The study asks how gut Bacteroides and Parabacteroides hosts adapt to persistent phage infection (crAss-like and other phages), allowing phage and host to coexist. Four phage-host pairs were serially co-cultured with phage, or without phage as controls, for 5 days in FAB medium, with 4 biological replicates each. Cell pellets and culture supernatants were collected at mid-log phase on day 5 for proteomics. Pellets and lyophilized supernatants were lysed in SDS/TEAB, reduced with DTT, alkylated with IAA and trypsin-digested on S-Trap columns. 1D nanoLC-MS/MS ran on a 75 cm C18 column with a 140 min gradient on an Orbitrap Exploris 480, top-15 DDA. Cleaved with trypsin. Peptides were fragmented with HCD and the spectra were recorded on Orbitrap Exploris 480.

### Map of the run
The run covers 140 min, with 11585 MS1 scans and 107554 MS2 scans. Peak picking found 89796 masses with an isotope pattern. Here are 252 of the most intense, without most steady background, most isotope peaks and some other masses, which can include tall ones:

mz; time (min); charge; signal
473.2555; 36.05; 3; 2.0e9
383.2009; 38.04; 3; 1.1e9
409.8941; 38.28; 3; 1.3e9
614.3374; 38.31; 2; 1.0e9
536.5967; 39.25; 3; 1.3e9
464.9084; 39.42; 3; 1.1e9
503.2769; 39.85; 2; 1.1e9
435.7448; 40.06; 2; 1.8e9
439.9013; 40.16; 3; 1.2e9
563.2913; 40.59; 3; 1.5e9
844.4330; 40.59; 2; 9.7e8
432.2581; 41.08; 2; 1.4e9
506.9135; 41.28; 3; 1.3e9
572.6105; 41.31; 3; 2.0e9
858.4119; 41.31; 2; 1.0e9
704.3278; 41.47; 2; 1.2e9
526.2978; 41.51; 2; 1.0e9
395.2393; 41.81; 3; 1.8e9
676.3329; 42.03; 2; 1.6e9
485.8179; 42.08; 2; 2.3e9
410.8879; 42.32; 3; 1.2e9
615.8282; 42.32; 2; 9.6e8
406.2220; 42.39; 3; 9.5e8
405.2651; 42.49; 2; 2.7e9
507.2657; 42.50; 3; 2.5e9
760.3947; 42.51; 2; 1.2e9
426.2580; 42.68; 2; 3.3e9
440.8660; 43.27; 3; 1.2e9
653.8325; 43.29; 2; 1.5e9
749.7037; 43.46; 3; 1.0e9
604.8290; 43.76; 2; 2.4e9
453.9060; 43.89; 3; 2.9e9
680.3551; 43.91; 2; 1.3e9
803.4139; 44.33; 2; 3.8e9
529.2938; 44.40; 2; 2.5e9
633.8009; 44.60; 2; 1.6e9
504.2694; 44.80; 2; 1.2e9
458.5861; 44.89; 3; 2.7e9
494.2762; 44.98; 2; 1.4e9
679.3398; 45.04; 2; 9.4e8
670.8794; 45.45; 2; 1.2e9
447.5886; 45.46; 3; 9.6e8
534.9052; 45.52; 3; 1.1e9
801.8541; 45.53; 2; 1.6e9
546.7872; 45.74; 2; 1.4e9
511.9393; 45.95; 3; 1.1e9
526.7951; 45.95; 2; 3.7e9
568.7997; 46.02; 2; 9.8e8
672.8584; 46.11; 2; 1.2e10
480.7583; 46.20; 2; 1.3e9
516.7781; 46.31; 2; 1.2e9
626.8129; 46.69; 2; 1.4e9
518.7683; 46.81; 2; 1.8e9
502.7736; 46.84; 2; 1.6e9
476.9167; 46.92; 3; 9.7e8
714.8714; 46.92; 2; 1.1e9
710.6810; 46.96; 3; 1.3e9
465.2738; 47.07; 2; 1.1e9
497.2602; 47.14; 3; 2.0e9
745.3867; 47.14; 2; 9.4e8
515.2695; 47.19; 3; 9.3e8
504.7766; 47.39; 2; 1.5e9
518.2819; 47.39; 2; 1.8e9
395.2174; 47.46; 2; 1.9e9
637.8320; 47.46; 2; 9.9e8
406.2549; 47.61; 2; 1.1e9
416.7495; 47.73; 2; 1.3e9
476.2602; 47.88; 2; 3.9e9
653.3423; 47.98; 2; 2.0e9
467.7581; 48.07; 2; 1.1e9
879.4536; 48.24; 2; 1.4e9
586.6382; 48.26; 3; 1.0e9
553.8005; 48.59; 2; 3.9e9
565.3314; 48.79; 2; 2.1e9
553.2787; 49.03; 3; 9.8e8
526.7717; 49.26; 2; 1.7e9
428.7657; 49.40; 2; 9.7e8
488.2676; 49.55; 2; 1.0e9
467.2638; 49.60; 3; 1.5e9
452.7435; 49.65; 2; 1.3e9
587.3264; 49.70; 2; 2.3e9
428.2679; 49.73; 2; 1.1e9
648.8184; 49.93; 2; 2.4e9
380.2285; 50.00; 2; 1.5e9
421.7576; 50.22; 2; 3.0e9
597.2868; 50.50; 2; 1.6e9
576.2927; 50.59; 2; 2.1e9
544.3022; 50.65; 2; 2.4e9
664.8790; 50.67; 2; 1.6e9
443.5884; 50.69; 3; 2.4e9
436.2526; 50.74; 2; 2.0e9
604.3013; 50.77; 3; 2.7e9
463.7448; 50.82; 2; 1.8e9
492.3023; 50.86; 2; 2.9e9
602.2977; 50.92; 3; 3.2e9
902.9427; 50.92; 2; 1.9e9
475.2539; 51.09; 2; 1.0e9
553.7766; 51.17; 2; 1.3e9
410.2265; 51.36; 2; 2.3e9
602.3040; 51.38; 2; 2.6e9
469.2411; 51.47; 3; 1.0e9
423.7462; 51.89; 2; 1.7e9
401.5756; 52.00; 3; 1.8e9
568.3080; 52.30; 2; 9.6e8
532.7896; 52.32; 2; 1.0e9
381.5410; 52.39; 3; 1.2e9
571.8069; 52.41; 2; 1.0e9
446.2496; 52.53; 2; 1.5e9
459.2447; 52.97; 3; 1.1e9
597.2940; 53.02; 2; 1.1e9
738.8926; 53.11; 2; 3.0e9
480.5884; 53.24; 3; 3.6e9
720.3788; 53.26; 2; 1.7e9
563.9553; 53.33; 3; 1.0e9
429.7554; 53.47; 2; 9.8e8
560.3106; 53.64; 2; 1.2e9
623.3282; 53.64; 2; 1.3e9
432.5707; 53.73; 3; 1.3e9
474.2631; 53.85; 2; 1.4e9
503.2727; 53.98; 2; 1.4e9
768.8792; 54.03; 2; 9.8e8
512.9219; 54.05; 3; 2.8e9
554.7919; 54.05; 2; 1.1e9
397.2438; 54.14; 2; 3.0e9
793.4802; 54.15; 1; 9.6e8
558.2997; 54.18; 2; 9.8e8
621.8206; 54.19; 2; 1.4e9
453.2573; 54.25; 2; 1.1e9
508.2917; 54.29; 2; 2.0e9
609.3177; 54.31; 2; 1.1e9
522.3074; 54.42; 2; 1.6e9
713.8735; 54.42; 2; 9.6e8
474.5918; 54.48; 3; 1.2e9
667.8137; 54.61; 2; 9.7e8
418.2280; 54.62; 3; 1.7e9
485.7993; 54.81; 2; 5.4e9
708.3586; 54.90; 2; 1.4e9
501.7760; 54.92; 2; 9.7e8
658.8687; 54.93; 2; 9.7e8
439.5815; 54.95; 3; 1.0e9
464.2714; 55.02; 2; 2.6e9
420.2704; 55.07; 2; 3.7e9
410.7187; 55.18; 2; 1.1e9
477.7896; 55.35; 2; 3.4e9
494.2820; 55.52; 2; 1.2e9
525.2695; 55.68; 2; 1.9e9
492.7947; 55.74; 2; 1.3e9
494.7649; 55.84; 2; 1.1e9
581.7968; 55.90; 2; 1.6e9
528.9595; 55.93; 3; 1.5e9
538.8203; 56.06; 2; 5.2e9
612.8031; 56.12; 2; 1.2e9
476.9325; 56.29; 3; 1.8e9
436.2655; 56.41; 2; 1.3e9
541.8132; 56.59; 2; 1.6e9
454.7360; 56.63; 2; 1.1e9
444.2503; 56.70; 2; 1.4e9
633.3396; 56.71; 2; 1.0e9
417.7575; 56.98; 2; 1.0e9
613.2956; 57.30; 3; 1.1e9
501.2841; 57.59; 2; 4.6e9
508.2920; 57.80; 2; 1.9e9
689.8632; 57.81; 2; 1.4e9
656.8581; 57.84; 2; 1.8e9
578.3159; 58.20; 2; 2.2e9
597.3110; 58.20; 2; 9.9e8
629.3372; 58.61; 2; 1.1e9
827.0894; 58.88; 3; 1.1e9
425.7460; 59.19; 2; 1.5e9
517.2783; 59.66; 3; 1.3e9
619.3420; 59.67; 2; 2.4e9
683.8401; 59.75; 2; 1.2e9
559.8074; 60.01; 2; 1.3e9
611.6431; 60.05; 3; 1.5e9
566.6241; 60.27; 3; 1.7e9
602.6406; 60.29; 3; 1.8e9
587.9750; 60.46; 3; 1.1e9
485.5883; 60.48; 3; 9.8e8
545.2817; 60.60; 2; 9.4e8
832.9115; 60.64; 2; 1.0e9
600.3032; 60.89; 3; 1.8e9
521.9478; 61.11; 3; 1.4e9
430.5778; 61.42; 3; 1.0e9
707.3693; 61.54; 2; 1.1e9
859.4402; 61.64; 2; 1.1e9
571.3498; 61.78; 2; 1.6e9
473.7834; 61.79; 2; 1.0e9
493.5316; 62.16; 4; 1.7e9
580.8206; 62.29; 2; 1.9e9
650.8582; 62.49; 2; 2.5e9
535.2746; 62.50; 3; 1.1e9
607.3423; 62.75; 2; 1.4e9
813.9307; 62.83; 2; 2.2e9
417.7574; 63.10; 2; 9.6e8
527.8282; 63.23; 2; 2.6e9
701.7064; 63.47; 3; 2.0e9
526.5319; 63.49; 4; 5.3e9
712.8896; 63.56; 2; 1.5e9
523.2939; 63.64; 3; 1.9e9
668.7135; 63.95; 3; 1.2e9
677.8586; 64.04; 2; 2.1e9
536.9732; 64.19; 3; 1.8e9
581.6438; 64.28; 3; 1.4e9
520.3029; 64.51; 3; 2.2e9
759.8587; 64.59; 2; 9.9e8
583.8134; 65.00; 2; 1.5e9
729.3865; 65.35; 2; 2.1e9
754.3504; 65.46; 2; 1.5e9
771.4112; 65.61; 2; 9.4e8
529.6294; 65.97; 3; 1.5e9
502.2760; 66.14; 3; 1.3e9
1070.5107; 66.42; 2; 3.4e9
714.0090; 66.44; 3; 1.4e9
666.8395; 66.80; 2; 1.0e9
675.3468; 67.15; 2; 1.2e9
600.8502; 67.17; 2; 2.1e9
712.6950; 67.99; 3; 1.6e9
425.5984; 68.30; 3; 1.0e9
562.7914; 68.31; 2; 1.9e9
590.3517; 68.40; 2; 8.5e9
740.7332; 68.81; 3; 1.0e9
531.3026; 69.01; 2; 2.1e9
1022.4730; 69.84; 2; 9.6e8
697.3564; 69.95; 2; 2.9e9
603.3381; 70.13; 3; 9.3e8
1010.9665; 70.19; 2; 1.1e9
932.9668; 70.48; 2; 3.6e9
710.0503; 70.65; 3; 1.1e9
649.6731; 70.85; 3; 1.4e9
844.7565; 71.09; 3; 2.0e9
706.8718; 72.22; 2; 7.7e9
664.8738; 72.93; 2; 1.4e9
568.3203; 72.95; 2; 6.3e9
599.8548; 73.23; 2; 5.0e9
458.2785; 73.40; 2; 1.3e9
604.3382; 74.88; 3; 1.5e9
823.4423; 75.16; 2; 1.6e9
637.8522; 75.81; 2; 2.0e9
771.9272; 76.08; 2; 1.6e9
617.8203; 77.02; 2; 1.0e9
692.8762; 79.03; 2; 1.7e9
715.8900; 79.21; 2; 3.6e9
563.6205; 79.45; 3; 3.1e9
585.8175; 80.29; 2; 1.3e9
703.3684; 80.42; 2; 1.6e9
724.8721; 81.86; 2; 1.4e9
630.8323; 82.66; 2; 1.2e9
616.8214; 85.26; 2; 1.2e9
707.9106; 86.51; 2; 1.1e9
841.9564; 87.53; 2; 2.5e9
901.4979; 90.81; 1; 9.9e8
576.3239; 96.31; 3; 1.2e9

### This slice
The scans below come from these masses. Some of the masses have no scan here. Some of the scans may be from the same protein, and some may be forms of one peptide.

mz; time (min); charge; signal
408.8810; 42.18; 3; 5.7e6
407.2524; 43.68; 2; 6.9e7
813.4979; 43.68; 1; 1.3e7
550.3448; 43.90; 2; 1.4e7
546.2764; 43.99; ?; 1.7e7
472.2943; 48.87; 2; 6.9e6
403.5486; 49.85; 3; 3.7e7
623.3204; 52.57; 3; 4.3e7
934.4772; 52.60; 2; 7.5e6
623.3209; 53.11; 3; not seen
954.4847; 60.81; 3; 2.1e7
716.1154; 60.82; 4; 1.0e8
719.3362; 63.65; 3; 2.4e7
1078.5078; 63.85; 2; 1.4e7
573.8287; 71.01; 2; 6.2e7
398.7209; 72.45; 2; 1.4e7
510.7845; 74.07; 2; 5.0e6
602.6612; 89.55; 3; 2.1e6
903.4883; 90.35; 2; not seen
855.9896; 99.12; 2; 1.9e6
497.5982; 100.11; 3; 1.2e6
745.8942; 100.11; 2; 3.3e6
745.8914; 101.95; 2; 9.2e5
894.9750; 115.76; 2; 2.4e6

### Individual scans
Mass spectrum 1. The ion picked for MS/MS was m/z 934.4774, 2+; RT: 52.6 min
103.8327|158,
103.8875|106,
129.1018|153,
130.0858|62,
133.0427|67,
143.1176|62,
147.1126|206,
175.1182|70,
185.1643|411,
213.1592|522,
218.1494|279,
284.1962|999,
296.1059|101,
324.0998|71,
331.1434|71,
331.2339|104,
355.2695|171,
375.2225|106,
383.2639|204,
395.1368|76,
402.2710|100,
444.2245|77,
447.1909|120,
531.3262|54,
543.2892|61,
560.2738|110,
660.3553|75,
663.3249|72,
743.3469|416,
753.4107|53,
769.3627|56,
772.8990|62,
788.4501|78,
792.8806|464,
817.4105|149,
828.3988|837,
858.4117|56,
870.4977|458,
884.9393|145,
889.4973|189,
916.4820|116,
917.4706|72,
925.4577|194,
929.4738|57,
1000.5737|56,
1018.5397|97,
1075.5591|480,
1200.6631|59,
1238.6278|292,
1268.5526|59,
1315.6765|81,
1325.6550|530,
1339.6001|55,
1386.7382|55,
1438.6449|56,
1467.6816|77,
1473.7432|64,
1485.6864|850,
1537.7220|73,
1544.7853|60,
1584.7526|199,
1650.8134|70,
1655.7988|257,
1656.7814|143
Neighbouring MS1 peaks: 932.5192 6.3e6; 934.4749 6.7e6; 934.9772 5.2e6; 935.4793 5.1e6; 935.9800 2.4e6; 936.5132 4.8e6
Matched peaks: 284.20 b3 | 1485.69 y13 | 828.40 y15^2 | 1325.66 y12 | 213.16 b2 | 1075.56 y10 | 792.88 y14^2 | 743.35 y13^2 | 185.16 a2 | 1238.63 y11 | 218.15 y2 | 1655.80 y15 | 147.11 y1 | 383.26 b4 | 1584.75 y14 | 889.50 y8 | 355.27 a4 | 129.10 y1-H2O | 884.94 y16^2 | 331.23 y3 | 402.27 y4 | 1018.54 y9 | 788.45 y7 | 444.22 internal IAVC(+57.02) | 1467.68 y13-H2O | 660.36 y6 | 1537.72 b14 | 663.32 y12^2 | 331.14 internal AVC(+57.02) | 1650.81 b15 | 133.04 imm C(cam) | 130.09 y1-NH3 | 543.29 b5 | 769.36 b14^2
Possible identities: {"VIAVC(+57.02)SYGETKEEALAK": "secure"}

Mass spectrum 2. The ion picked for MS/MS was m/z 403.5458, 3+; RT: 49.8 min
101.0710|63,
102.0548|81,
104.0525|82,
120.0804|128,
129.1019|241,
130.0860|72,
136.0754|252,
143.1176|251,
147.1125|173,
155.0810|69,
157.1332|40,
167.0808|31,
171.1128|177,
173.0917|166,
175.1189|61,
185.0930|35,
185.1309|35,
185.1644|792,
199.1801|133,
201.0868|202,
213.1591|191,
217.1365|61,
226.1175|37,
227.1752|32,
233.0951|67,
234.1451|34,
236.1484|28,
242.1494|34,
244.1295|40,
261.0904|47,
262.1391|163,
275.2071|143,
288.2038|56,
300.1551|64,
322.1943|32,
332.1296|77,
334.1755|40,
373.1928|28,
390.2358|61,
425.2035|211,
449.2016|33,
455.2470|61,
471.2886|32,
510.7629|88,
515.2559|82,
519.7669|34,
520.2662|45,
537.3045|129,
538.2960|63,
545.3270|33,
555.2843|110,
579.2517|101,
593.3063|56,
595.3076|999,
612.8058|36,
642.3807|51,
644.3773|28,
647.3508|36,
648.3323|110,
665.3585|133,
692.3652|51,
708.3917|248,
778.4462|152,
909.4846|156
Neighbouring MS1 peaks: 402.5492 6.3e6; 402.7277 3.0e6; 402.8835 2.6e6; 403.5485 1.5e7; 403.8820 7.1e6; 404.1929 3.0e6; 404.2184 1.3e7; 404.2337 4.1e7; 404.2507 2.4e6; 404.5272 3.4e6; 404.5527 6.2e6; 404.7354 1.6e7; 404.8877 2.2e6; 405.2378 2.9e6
Matched peaks: 143.12 a2 | 129.10 y1-H2O | 171.11 b2 | 147.11 y1 | 909.48 y7 | 778.45 y6 | 275.21 y2 | 665.36 y5 | 537.30 y4 | 120.08 imm F | 555.28 y9^2 | 648.33 y5-NH3 | 510.76 y8-H2O^2 | 104.05 imm M | 102.05 imm E | 332.13 internal AEM | 130.09 y1-NH3 | 300.16 b3 | 101.07 imm Q | 390.24 y3 | 455.25 y7^2 | 647.35 y5-H2O | 519.77 y8^2 | 373.19 internal MIQ
Possible identities: {"VAEMIQFDKK": "probable"}

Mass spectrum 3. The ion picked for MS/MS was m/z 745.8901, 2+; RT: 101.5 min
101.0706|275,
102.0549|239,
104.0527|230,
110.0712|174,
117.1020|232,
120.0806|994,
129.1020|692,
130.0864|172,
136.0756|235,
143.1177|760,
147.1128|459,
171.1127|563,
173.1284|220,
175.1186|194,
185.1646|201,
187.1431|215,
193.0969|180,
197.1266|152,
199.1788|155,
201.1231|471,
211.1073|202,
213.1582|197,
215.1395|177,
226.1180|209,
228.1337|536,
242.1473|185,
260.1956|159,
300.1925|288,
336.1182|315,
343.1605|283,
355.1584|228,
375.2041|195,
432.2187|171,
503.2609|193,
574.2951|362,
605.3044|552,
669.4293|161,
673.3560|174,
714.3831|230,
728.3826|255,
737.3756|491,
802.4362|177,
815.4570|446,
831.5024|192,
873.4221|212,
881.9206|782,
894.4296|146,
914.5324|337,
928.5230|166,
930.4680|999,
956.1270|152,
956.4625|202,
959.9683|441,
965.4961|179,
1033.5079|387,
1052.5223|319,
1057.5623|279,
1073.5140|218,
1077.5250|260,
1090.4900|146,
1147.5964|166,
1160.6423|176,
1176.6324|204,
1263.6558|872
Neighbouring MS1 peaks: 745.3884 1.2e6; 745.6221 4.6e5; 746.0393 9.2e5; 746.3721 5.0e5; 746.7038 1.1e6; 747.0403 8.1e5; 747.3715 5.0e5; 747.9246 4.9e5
Matched peaks: 120.08 imm F | 1263.66 y11 | 228.13 b2 | 737.38 precursor-NH3^2 | 815.46 y7 | 914.53 y8 | 101.07 imm Q | 102.05 imm E | 1176.63 y10 | 211.11 b2-NH3 | 175.12 y1
Possible identities: {"VQSDFVELLEGVR": "probable"}
Apparently also in the isolation window: GIFGVSSDMRELEAAVAAGNNK [z=3] - 147.11 y1 | 171.11 b2 | 375.20 b4 | 432.22 y4 | 574.30 y6 | 1057.56 y11

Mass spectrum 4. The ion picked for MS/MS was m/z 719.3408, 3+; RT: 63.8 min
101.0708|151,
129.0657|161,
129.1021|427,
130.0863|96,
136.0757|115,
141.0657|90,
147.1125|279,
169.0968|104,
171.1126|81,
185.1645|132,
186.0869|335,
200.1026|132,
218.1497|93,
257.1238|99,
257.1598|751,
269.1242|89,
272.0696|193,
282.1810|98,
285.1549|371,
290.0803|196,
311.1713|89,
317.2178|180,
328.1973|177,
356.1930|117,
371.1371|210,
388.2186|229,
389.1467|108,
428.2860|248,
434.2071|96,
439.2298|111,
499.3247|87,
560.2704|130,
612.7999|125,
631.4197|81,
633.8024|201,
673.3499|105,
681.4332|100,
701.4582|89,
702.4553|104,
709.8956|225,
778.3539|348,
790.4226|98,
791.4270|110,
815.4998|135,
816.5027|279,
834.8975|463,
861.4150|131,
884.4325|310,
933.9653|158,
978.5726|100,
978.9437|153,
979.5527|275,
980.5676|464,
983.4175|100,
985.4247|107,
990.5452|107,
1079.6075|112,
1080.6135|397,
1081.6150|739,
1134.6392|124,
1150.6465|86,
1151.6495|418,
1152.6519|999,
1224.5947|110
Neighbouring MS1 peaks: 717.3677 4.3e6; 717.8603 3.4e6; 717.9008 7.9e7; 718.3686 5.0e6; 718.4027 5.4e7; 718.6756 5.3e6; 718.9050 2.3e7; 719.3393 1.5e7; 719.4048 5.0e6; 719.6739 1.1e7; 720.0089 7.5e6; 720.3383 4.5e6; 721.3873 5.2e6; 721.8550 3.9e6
Matched peaks: 834.90 y14^2 | 129.10 y1-H2O | 778.35 y13^2 | 884.43 y15^2 | 147.11 y1 | 371.14 b3-H2O | 290.08 b2 | 272.07 b2-H2O | 933.97 y16^2 | 612.80 y10^2 | 136.08 imm Y | 1224.59 y10 | 389.15 b3 | 130.09 y1-NH3
Possible identities: {"EC(+57.02)VVIDTDDYNMTRPVTK": "probable"}
Apparently also in the isolation window: AGGVATYNATLVAVK [z=2] - 129.07 b2 | 186.09 b3 | 285.15 b4 | 317.22 y3 | 356.19 b5 | 701.46 y7 | 815.50 y8 | 1079.61 y10 | 1150.65 y11

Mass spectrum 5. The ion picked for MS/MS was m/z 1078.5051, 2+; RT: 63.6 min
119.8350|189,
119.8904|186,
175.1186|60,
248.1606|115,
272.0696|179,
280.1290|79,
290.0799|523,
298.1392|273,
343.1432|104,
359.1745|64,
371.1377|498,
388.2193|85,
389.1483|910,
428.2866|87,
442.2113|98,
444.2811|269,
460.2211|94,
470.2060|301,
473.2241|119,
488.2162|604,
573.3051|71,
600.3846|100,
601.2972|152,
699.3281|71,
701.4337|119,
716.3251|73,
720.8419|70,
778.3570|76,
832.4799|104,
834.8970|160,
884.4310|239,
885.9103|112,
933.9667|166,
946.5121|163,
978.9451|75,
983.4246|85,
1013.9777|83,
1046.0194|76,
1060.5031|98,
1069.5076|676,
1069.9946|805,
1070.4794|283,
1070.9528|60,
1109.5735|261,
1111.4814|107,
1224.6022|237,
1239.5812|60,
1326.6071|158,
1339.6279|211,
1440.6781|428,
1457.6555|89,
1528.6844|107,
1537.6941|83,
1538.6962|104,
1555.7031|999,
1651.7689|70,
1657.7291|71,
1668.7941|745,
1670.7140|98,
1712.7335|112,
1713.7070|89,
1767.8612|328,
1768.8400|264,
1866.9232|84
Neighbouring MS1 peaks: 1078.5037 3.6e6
The same neutral mass as scan 4, at another charge and at about the same time. The peaks in common include scan 4's b2, b3, y10, y13^2, y14^2, y15^2 and y16^2.
Matched peaks: 1555.70 y13 | 389.15 b3 | 1069.99 precursor-NH3^2 | 1668.79 y14 | 488.22 b4 | 290.08 b2 | 371.14 b3-H2O | 1440.68 y12 | 1767.86 y15 | 470.21 b4-H2O | 444.28 y4 | 1109.57 y9 | 884.43 y15^2 | 1224.60 y10 | 1339.63 y11 | 272.07 b2-H2O | 933.97 y16^2 | 946.51 y8 | 834.90 y14^2 | 601.30 b5 | 701.43 y6 | 248.16 y2 | 1712.73 b14 | 1538.70 y13-H2O M+1 | 600.38 y5 | 460.22 a4 | 1866.92 y16 | 1013.98 y17^2 | 1537.69 y13-H2O | 778.36 y13^2 | 716.33 b6 | 573.31 a5 | 1651.77 y14-NH3 | 720.84 y12^2 | 359.17 internal C(+57.02)VV
Possible identities: {"EC(+57.02)VVIDTDDYNMTRPVTK": "secure"}

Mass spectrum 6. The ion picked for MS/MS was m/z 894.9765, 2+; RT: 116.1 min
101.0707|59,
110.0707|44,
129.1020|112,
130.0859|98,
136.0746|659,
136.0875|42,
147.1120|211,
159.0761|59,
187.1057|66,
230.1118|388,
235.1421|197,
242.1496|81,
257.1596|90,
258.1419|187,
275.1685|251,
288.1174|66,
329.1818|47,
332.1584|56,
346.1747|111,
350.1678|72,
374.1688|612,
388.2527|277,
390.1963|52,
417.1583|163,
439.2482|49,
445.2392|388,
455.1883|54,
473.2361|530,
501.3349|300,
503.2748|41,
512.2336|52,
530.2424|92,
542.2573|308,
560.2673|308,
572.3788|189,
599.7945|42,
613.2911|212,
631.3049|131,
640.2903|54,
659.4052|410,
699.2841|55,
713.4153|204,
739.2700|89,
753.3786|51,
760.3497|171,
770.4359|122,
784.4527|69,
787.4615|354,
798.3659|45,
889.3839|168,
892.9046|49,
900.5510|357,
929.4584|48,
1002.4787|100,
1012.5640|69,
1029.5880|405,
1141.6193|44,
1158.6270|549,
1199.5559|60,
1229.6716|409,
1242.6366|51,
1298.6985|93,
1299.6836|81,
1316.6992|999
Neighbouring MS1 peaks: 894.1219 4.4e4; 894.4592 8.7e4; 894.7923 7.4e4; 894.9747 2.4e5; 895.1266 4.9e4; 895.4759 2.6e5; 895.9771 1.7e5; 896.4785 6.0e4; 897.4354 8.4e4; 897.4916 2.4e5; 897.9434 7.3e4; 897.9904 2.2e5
Matched peaks: 1316.70 y12 | 136.07 imm Y | 374.17 b3 | 1158.63 y10 | 473.24 b4 | 659.41 y6 | 1229.67 y11 | 1029.59 y9 | 445.24 a4 | 900.55 y8 | 787.46 y7 | 542.26 b5-H2O | 560.27 b5 | 501.33 y4 | 388.25 y3 | 275.17 y2 | 613.29 b6-H2O | 147.11 y1 | 572.38 y5 | 258.14 y2-NH3 | 760.35 b7 | 889.38 b8 | 417.16 internal SAEE | 631.30 b6 | 770.44 y7-NH3 | 129.10 y1-H2O | 346.17 a3 | 1002.48 b9 | 130.09 y1-NH3 | 1298.70 y12-H2O | 257.16 y2-H2O | 242.15 internal LQ | 1299.68 y12-NH3 | 350.17 internal YVS | 1012.56 y9-NH3 | 187.11 internal VS | 288.12 internal SAE | 1199.56 b11-H2O | 101.07 imm Q | 159.08 internal SA | 332.16 internal YVS-H2O | 329.18 internal LQS
Possible identities: {"(-17.03)-QVYVSAEELQSALLQK": "probable", "(-17.03)-QVYVSAEEIQSALLQK": "outside chance"}
Apparently also in the isolation window: TSHEIQKIEMLENDDLAPLIDQK [z=3] - 390.20 y3 | 455.19 b4 | 713.42 y6 | 784.45 y7

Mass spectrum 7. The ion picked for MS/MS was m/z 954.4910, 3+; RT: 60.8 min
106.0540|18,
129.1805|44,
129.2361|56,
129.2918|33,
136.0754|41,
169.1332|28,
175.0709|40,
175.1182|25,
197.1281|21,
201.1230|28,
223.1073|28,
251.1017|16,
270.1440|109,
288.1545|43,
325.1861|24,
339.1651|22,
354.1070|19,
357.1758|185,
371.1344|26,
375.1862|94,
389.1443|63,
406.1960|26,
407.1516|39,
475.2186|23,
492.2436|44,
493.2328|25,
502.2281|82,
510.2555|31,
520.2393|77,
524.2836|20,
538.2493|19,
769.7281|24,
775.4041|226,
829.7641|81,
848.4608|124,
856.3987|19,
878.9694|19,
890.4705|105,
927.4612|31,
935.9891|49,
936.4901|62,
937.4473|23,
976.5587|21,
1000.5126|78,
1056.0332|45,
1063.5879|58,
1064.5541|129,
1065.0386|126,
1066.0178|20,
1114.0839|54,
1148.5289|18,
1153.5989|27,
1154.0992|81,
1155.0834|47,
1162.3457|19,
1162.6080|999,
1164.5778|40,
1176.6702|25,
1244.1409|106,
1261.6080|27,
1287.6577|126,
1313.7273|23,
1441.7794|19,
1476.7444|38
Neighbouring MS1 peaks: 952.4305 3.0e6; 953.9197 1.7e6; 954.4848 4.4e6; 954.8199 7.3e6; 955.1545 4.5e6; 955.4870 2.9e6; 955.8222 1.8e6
Matched peaks: 1162.61 y20^2 | 357.18 b4-H2O | 1064.55 y18^2 | 1287.66 y22^2 | 848.46 y7 | 270.14 b3-H2O | 1244.14 y21^2 | 375.19 b4 | 1154.10 y20-NH3^2 | 1000.51 y17^2 | 520.24 b5-H2O | 936.49 y16^2 M+1 | 1063.59 y9 | 1114.08 y19^2 | 935.99 y16^2 | 1056.03 b19^2 | 288.15 b3 | 136.08 imm Y | 175.07 b2 | 510.26 a5 | 201.12 internal SI | 223.11 internal SY-CO | 169.13 internal PV-CO | 1153.60 y20-H2O^2 | 1176.67 y10 | 175.12 y1 | 325.19 internal PVQ | 1313.73 y11 | 197.13 internal PV | 976.56 y8 | 524.28 y4 | 878.97 y15^2 | 1441.78 y12 | 538.25 b5 | 251.10 internal SY
Possible identities: {"SSISYPVQENSEVQHLSKPQVSVYR": "probable"}

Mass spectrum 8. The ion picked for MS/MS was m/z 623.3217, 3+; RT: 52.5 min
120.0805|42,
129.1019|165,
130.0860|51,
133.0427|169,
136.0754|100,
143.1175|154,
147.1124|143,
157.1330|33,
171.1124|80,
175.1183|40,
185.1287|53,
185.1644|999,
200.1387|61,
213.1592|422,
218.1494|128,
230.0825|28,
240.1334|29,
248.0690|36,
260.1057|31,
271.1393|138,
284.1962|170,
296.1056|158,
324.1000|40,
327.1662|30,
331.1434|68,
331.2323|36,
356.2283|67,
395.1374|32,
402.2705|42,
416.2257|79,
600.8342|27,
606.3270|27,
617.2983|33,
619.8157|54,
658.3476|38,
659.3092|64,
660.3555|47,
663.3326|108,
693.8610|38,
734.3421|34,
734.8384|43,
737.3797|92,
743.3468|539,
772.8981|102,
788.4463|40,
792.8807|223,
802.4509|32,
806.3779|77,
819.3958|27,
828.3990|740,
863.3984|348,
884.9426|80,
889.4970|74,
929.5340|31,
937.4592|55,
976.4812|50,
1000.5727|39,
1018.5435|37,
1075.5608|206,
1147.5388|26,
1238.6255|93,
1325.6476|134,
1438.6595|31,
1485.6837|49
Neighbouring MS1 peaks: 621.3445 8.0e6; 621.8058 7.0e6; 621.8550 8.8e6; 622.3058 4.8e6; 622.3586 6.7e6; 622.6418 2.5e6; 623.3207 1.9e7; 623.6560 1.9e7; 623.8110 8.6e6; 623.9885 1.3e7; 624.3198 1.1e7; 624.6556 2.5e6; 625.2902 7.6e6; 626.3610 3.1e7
The same neutral mass as scan 1, in a different charge state and at about the same time. Shared peaks include scan 1's y11, y12, y12^2, y13, y13^2, y14^2, y15^2 and y16^2.
Matched peaks: 185.16 a2 | 828.40 y15^2 | 743.35 y13^2 | 213.16 b2 | 792.88 y14^2 | 1075.56 y10 | 284.20 b3 | 133.04 imm C(cam) | 129.10 y1-H2O | 143.12 internal AV-CO | 147.11 y1 | 1325.65 y12 | 218.15 y2 | 663.33 y12^2 | 136.08 imm Y | 1238.63 y11 | 884.94 y16^2 | 171.11 internal AV | 889.50 y8 | 331.14 internal AVC(+57.02) | 200.14 y2-H2O | 619.82 y11^2 | 185.13 internal IA | 130.09 y1-NH3 | 1485.68 y13 | 660.36 y6 | 734.84 y13-NH3^2 | 402.27 y4 | 788.45 y7 | 1018.54 y9 | 331.23 y3 | 248.07 internal C(+57.02)S | 734.34 y13-H2O^2 | 157.13 internal IA-CO | 260.11 internal VC(+57.02) | 819.40 y15-H2O^2
Possible identities: {"VIAVC(+57.02)SYGETKEEALAK": "secure"}
Apparently also in the isolation window: VGNIGFNEPGSR [z=2] - 175.12 y1 | 271.14 b3 | 416.23 y4 | 659.31 y6 | 806.38 y7 | 863.40 y8 | 976.48 y9 | 1147.54 y11

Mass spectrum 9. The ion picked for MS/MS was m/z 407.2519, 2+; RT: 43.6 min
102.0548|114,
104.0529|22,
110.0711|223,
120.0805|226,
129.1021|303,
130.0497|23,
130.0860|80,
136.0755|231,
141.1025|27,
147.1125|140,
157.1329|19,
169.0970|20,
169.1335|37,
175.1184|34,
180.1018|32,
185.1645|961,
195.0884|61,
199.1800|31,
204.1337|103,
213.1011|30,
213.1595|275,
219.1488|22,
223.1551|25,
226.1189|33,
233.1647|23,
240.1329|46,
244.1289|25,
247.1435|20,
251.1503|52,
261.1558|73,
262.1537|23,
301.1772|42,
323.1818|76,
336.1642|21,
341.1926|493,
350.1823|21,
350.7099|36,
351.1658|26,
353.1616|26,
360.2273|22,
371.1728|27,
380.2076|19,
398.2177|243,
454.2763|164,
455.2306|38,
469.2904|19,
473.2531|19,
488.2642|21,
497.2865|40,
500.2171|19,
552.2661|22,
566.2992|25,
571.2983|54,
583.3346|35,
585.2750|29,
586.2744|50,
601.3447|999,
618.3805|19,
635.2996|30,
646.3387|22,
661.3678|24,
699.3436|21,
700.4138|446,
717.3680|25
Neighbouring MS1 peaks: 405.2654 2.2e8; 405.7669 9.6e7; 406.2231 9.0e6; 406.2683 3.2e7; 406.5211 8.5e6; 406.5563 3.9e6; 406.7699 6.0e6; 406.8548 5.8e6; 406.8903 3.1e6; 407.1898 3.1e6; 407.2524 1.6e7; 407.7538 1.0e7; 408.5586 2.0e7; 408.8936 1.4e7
Matched peaks: 601.34 y5 | 185.16 a2 | 341.19 y3 | 700.41 y6 | 129.10 y1-H2O | 213.16 b2 | 398.22 internal FIH | 120.08 imm F | 110.07 imm H | 454.28 y4 | 147.11 y1 | 204.13 y2 | 130.09 y1-NH3 | 323.18 y3-H2O | 195.09 internal HG | 251.15 internal IH | 301.18 y5^2 | 497.29 internal VFIH | 350.71 y6^2 | 223.16 internal IH-CO | 219.15 internal VF-CO | 360.23 b3 | 247.14 internal VF
Possible identities: {"IVFIHGK": "secure"}

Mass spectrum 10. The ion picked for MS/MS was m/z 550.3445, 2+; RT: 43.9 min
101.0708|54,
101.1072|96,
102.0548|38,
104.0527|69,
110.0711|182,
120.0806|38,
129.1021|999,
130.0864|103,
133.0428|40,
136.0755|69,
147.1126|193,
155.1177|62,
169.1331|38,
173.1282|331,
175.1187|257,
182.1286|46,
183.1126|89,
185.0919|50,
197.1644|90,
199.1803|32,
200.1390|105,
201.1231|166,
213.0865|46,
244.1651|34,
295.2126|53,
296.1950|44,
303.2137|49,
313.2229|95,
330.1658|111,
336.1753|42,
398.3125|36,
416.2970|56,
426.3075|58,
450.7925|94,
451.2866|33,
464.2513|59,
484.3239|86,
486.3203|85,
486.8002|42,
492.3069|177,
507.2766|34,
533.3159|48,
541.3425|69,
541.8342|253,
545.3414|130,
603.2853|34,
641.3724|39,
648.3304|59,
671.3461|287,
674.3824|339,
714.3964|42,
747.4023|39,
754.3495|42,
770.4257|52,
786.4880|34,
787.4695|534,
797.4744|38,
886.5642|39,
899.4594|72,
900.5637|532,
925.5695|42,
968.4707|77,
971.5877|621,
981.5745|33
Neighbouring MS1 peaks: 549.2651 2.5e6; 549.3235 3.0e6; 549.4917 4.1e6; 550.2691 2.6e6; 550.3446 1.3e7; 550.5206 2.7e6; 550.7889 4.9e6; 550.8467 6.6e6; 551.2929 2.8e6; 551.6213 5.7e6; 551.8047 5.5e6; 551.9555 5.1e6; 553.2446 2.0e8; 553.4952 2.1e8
Matched peaks: 971.59 y8 | 787.47 y6 | 674.38 y5 | 175.12 y1 | 541.83 precursor-NH3^2 | 545.34 y4 | 200.14 b2 | 101.11 a1 | 313.22 b3 | 183.11 b2-NH3 | 541.34 precursor-H2O^2 | 426.31 b4 | 416.30 y3 | 295.21 b3-H2O | 303.21 y2 | 182.13 b2-H2O | 296.20 b3-NH3 | 925.57 b8 | 102.05 imm E | 797.47 b7 | 398.31 a4
Possible identities: {"KALLEELKR": "secure"}

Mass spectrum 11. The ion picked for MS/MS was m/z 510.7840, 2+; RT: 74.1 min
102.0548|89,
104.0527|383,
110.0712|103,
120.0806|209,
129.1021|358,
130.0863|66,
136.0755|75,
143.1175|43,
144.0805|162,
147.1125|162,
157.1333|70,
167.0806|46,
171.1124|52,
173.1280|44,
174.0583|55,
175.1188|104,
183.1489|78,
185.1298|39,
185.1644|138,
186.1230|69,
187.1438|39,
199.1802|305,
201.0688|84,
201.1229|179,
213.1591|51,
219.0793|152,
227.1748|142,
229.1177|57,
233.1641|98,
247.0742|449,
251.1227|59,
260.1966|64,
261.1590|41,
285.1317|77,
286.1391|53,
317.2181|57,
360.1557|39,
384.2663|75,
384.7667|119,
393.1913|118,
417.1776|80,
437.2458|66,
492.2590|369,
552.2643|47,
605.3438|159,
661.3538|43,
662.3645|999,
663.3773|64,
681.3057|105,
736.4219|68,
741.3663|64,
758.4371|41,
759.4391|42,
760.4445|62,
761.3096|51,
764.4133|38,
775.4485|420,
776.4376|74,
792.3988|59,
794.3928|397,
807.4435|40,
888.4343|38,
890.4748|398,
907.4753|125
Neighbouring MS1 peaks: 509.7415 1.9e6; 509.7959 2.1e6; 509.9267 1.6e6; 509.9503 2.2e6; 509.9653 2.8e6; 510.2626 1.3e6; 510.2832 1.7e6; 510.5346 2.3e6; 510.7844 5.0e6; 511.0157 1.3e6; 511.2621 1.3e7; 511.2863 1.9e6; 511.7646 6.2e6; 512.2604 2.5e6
Matched peaks: 794.39 y6 | 129.10 y1-H2O | 199.18 a2 | 120.08 imm F | 147.11 y1 | 227.17 b2 | 907.48 y7 | 681.31 y5 | 102.05 imm E | 130.09 y1-NH3 | 552.26 y4
Possible identities: {"LLLEEFEK": "secure"}
Apparently also in the isolation window: MDIGIVSMR [z=2] - 175.12 y1 | 247.07 b2 | 360.16 b3 | 393.19 y3 | 417.18 b4 | 492.26 y4 | 605.34 y5 | 662.36 y6 | 775.45 y7 | 890.47 y8

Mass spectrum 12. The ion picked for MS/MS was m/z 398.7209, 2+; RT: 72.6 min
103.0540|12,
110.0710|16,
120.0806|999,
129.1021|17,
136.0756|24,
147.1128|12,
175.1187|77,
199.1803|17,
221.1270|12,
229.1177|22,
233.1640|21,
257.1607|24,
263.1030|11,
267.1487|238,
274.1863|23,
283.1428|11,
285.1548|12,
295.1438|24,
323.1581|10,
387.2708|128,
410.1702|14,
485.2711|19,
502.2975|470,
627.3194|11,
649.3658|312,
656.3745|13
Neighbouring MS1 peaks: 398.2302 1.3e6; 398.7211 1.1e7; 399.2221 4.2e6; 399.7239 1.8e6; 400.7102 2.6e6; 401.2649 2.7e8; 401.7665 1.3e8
Matched peaks: no ion series assigned
Possible identities: no confident match

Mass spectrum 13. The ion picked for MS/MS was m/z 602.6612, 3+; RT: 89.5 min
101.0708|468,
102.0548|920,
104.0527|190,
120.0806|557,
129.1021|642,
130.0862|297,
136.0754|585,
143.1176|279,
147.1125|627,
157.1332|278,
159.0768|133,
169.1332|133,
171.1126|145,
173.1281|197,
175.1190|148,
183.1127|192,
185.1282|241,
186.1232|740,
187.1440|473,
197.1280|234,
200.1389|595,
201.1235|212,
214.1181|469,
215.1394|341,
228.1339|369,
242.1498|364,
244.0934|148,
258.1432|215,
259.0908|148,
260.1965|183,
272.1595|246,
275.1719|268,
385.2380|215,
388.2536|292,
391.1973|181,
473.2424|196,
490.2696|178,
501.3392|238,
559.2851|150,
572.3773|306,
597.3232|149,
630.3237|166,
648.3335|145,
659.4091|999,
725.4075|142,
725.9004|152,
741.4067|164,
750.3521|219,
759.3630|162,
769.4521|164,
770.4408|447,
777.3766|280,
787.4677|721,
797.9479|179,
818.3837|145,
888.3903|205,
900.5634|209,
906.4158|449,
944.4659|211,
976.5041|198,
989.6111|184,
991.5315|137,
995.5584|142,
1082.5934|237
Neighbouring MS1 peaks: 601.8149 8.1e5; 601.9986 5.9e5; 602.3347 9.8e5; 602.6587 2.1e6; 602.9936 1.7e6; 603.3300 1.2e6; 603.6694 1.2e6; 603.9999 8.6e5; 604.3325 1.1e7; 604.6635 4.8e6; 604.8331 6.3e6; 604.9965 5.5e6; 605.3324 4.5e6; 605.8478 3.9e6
Relative to scan 6, this peptide measures about 17.02 Da heavier. The peaks in common include that scan's y1, y2, y3, y4, y5, y6 and y7. Shifted by that mass: that scan's b3 to 391.20, b4 to 490.27, b6 to 648.33, b7 to 777.38, b8 to 906.42.
Matched peaks: 659.41 y6 | 102.05 imm E | 787.47 y7 | 129.10 y1-H2O | 147.11 y1 | 200.14 a2 | 136.08 imm Y | 101.07 a1 | 906.42 b8 | 770.44 y7-NH3 | 228.13 b2 | 242.15 internal LQ | 572.38 y5 | 130.09 y1-NH3 | 388.25 y3 | 777.38 b7 | 157.13 internal AL-CO | 275.17 y2 | 272.16 internal SAL | 185.13 internal AL | 501.34 y4 | 258.14 y2-NH3 | 473.24 b4-NH3 | 391.20 b3 | 490.27 b4 | 630.32 b6-H2O | 769.45 y7-H2O | 759.36 b7-H2O | 559.29 b5-H2O | 259.09 internal EE | 648.33 b6 | 159.08 internal SA
Possible identities: {"QVYVSAEELQSALLQK": "probable", "QVYVSAEEIQSALLQK": "outside chance"}

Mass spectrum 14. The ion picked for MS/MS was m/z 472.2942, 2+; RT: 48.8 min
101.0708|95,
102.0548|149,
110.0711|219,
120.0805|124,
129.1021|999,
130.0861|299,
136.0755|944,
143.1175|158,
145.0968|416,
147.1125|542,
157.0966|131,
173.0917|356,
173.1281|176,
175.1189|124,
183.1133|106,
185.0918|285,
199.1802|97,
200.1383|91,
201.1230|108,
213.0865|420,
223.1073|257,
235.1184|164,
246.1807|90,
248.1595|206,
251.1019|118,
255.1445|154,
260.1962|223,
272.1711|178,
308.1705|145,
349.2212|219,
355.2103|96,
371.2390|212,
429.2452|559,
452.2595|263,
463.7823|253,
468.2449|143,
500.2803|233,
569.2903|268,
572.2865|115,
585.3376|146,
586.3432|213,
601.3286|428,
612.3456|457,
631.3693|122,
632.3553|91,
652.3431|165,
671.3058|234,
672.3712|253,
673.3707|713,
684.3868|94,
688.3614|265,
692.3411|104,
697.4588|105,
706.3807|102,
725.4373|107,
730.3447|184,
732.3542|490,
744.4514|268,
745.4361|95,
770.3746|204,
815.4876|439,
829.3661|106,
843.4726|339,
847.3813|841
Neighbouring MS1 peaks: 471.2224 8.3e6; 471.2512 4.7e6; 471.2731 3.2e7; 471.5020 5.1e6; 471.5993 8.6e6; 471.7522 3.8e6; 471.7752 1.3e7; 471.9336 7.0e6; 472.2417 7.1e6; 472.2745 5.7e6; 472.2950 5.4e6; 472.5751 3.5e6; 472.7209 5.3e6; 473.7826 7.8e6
Compared with scan 10, the neutral mass is about 156.10 Da lighter. The peaks in common include scan 10's b2. Moved by the same mass: that scan's y2 to 147.11 (y1 here), y3 to 260.20 (y2 here), y6 to 631.37 (y5 here), y8 to 815.49 (y7 here).
Matched peaks: 129.10 y1-H2O | 147.11 y1 | 815.49 y7 | 130.09 y1-NH3 | 744.45 y6 | 463.78 precursor-NH3^2 | 500.28 y4-H2O | 260.20 y2 | 102.05 imm E | 631.37 y5 | 183.11 b2-NH3 | 684.39 b6 | 200.14 b2
Possible identities: {"KALLEELK": "secure"}

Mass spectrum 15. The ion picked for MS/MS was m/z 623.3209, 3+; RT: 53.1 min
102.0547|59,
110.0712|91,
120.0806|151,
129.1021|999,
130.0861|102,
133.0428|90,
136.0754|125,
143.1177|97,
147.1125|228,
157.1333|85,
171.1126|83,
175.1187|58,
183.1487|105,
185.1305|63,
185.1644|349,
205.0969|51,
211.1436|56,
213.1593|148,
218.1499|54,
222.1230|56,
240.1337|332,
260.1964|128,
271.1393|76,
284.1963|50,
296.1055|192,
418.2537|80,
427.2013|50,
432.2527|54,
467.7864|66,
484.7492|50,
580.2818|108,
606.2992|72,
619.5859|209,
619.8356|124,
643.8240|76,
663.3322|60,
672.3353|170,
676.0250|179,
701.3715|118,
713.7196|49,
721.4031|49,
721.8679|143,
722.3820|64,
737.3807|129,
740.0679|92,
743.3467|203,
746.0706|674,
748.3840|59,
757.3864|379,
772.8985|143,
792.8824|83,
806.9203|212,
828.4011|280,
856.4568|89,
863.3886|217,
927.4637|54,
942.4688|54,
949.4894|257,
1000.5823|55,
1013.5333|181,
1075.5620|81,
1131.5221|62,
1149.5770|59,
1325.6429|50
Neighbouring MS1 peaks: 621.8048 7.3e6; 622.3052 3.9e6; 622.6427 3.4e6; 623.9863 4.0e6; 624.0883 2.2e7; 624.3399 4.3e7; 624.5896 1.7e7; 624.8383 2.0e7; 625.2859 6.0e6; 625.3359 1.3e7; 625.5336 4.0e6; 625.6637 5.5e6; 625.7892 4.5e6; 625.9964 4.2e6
The same neutral mass as scan 1, at another charge. Shared peaks include that scan's b3, y1, y2, y10, y12^2, y13^2, y14^2 and y15^2.
Matched peaks: 129.10 y1-H2O | 185.16 a2 | 828.40 y15^2 | 147.11 y1 | 743.35 y13^2 | 213.16 b2 | 136.08 imm Y | 130.09 y1-NH3 | 133.04 imm C(cam) | 792.88 y14^2 | 1075.56 y10 | 663.33 y12^2 | 102.05 imm E | 218.15 y2 | 284.20 b3
Possible identities: {"VIAVC(+57.02)SYGETKEEALAK": "probable"}

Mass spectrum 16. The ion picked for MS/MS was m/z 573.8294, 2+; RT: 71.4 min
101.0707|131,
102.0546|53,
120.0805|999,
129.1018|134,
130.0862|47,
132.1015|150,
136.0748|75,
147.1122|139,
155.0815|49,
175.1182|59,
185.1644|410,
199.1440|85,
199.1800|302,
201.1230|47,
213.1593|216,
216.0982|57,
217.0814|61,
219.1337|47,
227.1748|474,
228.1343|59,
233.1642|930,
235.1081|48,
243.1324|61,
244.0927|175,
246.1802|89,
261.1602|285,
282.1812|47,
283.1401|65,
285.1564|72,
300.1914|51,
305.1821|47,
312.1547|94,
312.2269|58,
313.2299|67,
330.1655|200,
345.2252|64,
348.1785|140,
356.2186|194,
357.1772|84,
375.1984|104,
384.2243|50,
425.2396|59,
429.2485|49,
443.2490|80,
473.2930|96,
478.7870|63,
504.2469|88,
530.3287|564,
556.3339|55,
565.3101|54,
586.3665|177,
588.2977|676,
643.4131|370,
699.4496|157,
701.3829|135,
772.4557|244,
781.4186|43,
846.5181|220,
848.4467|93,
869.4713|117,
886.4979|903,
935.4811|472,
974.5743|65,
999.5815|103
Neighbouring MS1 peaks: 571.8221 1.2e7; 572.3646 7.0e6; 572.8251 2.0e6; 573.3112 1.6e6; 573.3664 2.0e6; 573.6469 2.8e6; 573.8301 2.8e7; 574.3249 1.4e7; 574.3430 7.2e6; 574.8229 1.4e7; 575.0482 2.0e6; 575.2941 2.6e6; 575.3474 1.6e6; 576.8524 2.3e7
Matched peaks: 120.08 imm F | 233.16 a2 | 886.50 y9 | 530.33 y6 | 185.16 internal IV-CO | 643.41 y7 | 261.16 b2 | 772.46 y8 | 213.16 internal IV | 244.09 internal NE | 147.11 y1 | 129.10 y1-H2O | 869.47 y9-NH3 | 375.20 b3 | 999.58 y10 | 246.18 y2 | 504.25 b4 | 357.18 internal LNE | 285.16 internal IGGG | 243.13 internal EI | 228.13 internal LN | 216.10 internal NE-CO | 565.31 precursor-NH3^2 | 102.05 imm E | 130.09 y1-NH3
Possible identities: {"FLNEIGGGIVK": "secure"}

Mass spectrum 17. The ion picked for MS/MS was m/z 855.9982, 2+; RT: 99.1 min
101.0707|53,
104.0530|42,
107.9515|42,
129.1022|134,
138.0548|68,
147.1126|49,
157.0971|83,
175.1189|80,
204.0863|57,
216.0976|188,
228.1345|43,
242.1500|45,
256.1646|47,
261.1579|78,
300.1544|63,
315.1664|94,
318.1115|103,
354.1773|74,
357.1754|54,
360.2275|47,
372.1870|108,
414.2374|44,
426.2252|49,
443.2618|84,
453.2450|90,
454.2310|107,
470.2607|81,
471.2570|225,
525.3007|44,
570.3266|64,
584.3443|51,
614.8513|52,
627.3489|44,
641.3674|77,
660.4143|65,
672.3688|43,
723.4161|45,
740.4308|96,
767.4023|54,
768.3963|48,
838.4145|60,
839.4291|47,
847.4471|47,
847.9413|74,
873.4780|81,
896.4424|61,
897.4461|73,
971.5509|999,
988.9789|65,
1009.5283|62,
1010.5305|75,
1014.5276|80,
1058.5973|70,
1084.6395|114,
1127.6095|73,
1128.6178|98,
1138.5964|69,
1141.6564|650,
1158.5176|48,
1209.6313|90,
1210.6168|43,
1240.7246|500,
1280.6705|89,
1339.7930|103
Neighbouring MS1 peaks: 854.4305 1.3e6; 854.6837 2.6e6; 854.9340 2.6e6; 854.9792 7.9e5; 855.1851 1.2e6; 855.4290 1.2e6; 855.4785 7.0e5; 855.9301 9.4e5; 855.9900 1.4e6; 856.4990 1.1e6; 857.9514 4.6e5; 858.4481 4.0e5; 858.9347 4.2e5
Matched peaks: 971.55 y9 | 1141.66 y11 | 1240.72 y12 | 471.26 b5 | 216.10 internal SQ | 129.10 a2 | 1084.64 y10 | 372.19 b4 | 454.23 b5-NH3 | 1339.79 y13 | 740.43 b8 | 315.17 internal VSQ | 453.25 b5-H2O | 443.26 a5 | 157.10 b2 | 175.12 y1 | 354.18 b4-H2O | 570.33 b6 | 101.07 imm Q | 256.16 internal VVG | 627.35 b7 | 414.24 internal VSQV | 228.13 internal QV
Possible identities: {"GVSQVVGLPVDVSSVIR": "probable"}

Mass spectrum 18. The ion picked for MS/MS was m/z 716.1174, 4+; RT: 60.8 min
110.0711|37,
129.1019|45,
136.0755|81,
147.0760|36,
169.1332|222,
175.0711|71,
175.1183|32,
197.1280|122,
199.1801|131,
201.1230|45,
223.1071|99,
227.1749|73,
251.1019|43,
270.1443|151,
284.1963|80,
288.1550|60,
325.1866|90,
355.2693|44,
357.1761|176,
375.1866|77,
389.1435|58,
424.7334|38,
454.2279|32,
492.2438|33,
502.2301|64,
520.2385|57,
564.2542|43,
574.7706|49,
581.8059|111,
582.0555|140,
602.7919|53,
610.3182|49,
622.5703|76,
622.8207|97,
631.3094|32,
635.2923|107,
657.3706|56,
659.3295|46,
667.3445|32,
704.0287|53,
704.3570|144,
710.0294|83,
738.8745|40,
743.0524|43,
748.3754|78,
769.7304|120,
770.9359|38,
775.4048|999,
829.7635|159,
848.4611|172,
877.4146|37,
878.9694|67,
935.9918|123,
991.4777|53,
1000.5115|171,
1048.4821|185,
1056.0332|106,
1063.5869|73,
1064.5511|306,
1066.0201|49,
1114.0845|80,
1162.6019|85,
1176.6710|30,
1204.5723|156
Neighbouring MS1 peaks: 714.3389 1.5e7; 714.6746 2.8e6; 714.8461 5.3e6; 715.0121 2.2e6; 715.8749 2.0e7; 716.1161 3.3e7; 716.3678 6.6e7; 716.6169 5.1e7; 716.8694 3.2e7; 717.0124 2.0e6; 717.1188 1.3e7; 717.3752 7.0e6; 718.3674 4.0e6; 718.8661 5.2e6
The same neutral mass as scan 7, in a different charge state and at about the same time. Recurring here: that scan's y9, y10, y15^2, y16^2, y17^2, y18^2, y19^2 and y20^2.
Matched peaks: 775.40 y20^3 | 1064.55 y18^2 | 169.13 internal PV-CO | 357.18 b4-H2O | 848.46 y7 | 1000.51 y17^2 | 829.76 y21^3 | 270.14 b3-H2O | 704.36 b19^3 | 935.99 y16^2 | 197.13 internal PV | 223.11 internal SY-CO | 325.19 internal PVQ | 1162.60 y20^2 | 710.03 y18^3 | 136.08 imm Y | 1114.08 y19^2 | 375.19 b4 | 1063.59 y9 | 175.07 b2 | 878.97 y15^2 | 288.16 b3 | 520.24 b5-H2O | 657.37 y11^2 | 991.48 b9 | 201.12 internal SI | 251.10 internal SY | 743.05 y19^3 | 770.94 y13^2 | 424.73 y7^2 | 110.07 imm H | 147.08 a2 | 454.23 internal PVQE | 667.34 y17^3 | 175.12 y1 | 1176.67 y10
Possible identities: {"SSISYPVQENSEVQHLSKPQVSVYR": "secure"}
Apparently also in the isolation window: IIGVGNEIASC(+57.02)AAR [z=2] - 227.17 b2 | 284.20 b3 | 564.25 y5 | 635.29 y6 | 748.38 y7 | 877.41 y8 | 1048.48 y10 | 1204.57 y12

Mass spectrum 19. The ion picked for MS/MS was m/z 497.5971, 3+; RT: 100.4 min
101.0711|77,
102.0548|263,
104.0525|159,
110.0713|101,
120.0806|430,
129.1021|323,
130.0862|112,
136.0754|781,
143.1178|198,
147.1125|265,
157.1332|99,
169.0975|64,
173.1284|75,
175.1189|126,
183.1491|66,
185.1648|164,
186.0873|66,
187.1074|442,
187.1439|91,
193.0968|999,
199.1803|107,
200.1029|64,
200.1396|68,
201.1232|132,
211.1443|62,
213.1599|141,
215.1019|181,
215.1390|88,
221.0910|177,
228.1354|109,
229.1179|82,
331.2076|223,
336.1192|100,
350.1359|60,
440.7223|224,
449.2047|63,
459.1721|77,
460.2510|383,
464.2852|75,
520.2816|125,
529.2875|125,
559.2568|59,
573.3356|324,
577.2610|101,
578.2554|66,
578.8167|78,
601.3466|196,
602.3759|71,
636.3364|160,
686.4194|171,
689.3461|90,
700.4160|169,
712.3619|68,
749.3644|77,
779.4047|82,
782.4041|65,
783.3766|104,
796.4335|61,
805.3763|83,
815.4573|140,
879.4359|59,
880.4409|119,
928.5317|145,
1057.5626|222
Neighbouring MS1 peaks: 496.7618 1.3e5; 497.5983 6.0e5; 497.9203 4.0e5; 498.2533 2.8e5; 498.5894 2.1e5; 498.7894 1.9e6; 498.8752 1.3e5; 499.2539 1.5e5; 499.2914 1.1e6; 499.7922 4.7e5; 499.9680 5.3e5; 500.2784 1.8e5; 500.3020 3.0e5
Same neutral mass as scan 3, at another charge. Recurring here: scan 3's b2, y1 and y7.
Matched peaks: 120.08 imm F | 460.25 y4 | 573.34 y5 | 102.05 imm E | 331.21 y3 | 686.42 y6 | 815.46 y7 | 175.12 y1 | 228.14 b2 | 577.26 b5 | 805.38 b7 | 101.07 imm Q | 200.14 a2 | 449.20 internal SDFV | 350.14 internal SDF
Possible identities: {"VQSDFVELLEGVR": "secure"}
Apparently also in the isolation window: GYDVEDIVHAFVK [z=3] - 147.11 y1 | 221.09 b2 | 336.12 b3 | 464.29 y4 | 601.35 y5 | 700.42 y6 | 1057.56 y9

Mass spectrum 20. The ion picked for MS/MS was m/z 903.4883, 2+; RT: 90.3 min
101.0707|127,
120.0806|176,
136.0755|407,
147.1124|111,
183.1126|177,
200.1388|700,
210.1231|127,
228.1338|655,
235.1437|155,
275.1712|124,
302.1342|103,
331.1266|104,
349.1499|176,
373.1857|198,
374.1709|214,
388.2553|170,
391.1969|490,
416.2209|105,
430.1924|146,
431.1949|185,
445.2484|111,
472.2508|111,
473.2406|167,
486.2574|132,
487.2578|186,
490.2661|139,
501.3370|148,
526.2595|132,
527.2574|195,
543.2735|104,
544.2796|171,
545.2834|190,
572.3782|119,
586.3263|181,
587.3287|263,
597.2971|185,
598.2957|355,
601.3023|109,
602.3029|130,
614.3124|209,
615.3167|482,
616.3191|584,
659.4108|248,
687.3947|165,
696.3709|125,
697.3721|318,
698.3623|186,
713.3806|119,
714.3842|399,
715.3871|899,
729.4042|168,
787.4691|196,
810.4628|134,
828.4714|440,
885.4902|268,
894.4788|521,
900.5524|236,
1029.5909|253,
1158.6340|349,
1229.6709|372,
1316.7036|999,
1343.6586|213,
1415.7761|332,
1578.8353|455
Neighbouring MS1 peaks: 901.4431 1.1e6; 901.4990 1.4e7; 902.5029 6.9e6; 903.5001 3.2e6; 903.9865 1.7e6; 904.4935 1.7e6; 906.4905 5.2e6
Same neutral mass as scan 13, in a different charge state. Shared peaks include that scan's b4, y1, y2, y3, y4, y5, y6 and y7.
Matched peaks: 1316.70 y12 | 200.14 a2 | 228.13 b2 | 894.48 precursor-H2O^2 | 391.20 b3 | 1578.84 y14 | 136.08 imm Y | 1229.67 y11 | 1158.63 y10 | 1415.78 y13 | 1029.59 y9 | 659.41 y6 | 900.55 y8 | 374.17 b3-NH3 | 373.19 b3-H2O | 787.47 y7 | 388.26 y3 | 473.24 b4-NH3 | 501.34 y4 | 490.27 b4 | 210.12 b2-H2O | 101.07 a1 | 275.17 y2 | 572.38 y5 | 472.25 b4-H2O | 147.11 y1
Possible identities: {"QVYVSAEELQSALLQK": "probable", "QVYVSAEEIQSALLQK": "outside chance"}

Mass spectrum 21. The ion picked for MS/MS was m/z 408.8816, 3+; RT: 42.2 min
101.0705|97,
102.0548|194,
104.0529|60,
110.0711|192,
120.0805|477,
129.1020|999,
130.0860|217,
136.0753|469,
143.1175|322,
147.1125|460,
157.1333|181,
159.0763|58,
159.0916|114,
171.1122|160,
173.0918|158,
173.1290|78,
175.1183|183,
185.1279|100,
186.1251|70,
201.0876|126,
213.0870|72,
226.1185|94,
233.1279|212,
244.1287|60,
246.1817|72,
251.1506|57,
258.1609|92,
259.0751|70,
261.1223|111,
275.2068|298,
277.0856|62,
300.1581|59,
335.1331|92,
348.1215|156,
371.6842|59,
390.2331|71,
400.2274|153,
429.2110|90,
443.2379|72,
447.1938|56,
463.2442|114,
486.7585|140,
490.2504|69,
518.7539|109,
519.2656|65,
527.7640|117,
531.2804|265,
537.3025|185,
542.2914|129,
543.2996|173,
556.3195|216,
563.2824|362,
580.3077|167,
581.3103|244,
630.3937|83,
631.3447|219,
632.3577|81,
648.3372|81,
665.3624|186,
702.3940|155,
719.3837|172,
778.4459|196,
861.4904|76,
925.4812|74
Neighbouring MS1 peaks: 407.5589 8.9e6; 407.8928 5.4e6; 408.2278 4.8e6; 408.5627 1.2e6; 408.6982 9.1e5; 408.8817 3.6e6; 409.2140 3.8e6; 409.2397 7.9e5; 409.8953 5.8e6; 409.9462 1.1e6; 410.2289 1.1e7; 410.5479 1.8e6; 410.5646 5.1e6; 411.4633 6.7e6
Relative to scan 2, the neutral mass is about 16.01 Da heavier. The peaks in common include scan 2's b2, b3, y1, y2, y3, y4, y5 and y6. Moved by the same mass, divided by the ion's charge: that scan's y7 to 925.48, y7^2 to 463.24, y8^2 to 527.76, y9^2 to 563.28.
Matched peaks: 129.10 y1-H2O | 120.08 imm F | 147.11 y1 | 563.28 y9^2 | 143.12 a2 | 275.21 y2 | 531.28 y9-CH4SO^2 | 130.09 y1-NH3 | 778.45 y6 | 102.05 imm E | 665.36 y5 | 537.30 y4 | 171.11 b2 | 348.12 internal AEM(+15.99) | 527.76 y8^2 | 463.24 y7^2 | 518.75 y8-H2O^2 | 101.07 imm Q | 648.34 y5-NH3 | 925.48 y7 | 390.23 y3 | 104.05 imm M | 300.16 b3 | 447.19 b4
Possible identities: {"VAEM(+15.99)IQFDKK": "secure"}

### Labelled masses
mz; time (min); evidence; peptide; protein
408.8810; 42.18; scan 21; VAEM(+15.99)IQFDKK; purD
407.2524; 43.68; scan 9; IVFIHGK; Recombination and DNA strand exchange inhibitor protein (A0A6N2VIP8)
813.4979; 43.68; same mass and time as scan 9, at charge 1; IVFIHGK; Recombination and DNA strand exchange inhibitor protein (A0A6N2VIP8)
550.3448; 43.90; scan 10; KALLEELKR; Recombination and DNA strand exchange inhibitor protein (A0A6N2VIP8)
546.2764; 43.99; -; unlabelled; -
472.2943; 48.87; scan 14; KALLEELK; Recombination and DNA strand exchange inhibitor protein (A0A6N2VIP8)
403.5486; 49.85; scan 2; VAEMIQFDKK; purD
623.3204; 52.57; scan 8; VIAVC(+57.02)SYGETKEEALAK; purD
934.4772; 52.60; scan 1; VIAVC(+57.02)SYGETKEEALAK; purD
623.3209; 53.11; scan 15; VIAVC(+57.02)SYGETKEEALAK; purD
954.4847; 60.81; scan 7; SSISYPVQENSEVQHLSKPQVSVYR; Recombination and DNA strand exchange inhibitor protein (A0A6N2VIP8)
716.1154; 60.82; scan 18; SSISYPVQENSEVQHLSKPQVSVYR; Recombination and DNA strand exchange inhibitor protein (A0A6N2VIP8)
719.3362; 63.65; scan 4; EC(+57.02)VVIDTDDYNMTRPVTK; Recombination and DNA strand exchange inhibitor protein (A0A6N2VIP8)
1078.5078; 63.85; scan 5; EC(+57.02)VVIDTDDYNMTRPVTK; Recombination and DNA strand exchange inhibitor protein (A0A6N2VIP8)
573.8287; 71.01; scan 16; FLNEIGGGIVK; Recombination and DNA strand exchange inhibitor protein (A0A6N2VIP8)
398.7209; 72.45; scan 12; unlabelled; -
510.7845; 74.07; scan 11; LLLEEFEK; Recombination and DNA strand exchange inhibitor protein (A0A6N2VIP8)
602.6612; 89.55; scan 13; QVYVSAEELQSALLQK; Recombination and DNA strand exchange inhibitor protein (A0A6N2VIP8)
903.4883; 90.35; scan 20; QVYVSAEELQSALLQK; Recombination and DNA strand exchange inhibitor protein (A0A6N2VIP8)
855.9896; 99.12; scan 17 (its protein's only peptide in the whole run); GVSQVVGLPVDVSSVIR; DNA utilization protein GntX (A0A6N2W7M6) (rests on one peptide)
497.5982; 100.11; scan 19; VQSDFVELLEGVR; purD
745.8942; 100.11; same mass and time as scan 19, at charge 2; VQSDFVELLEGVR; purD
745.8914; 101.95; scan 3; VQSDFVELLEGVR; purD
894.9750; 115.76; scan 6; (-17.03)-QVYVSAEELQSALLQK; Recombination and DNA strand exchange inhibitor protein (A0A6N2VIP8)

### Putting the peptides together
- Scans 1, 2, 3, 8, 15, 19 and 21: 3 peptides of Phosphoribosylamine--glycine ligase (purD, A0A414KYW1, Bacteroides intestinalis). These scans cover residues 305-317, 385-401 and 405-414 of its 424 residues.
- Scans 4, 5, 6, 7, 9, 10, 11, 13, 14, 16, 18 and 20: 8 peptides of Recombination and DNA strand exchange inhibitor protein (BILFYP9_02645, A0A6N2VIP8, Bacteroides intestinalis). These scans cover residues 10-20, 44-61, 74-98, 165-172, 241-256, 321-327 and 334-342 of its 367 residues.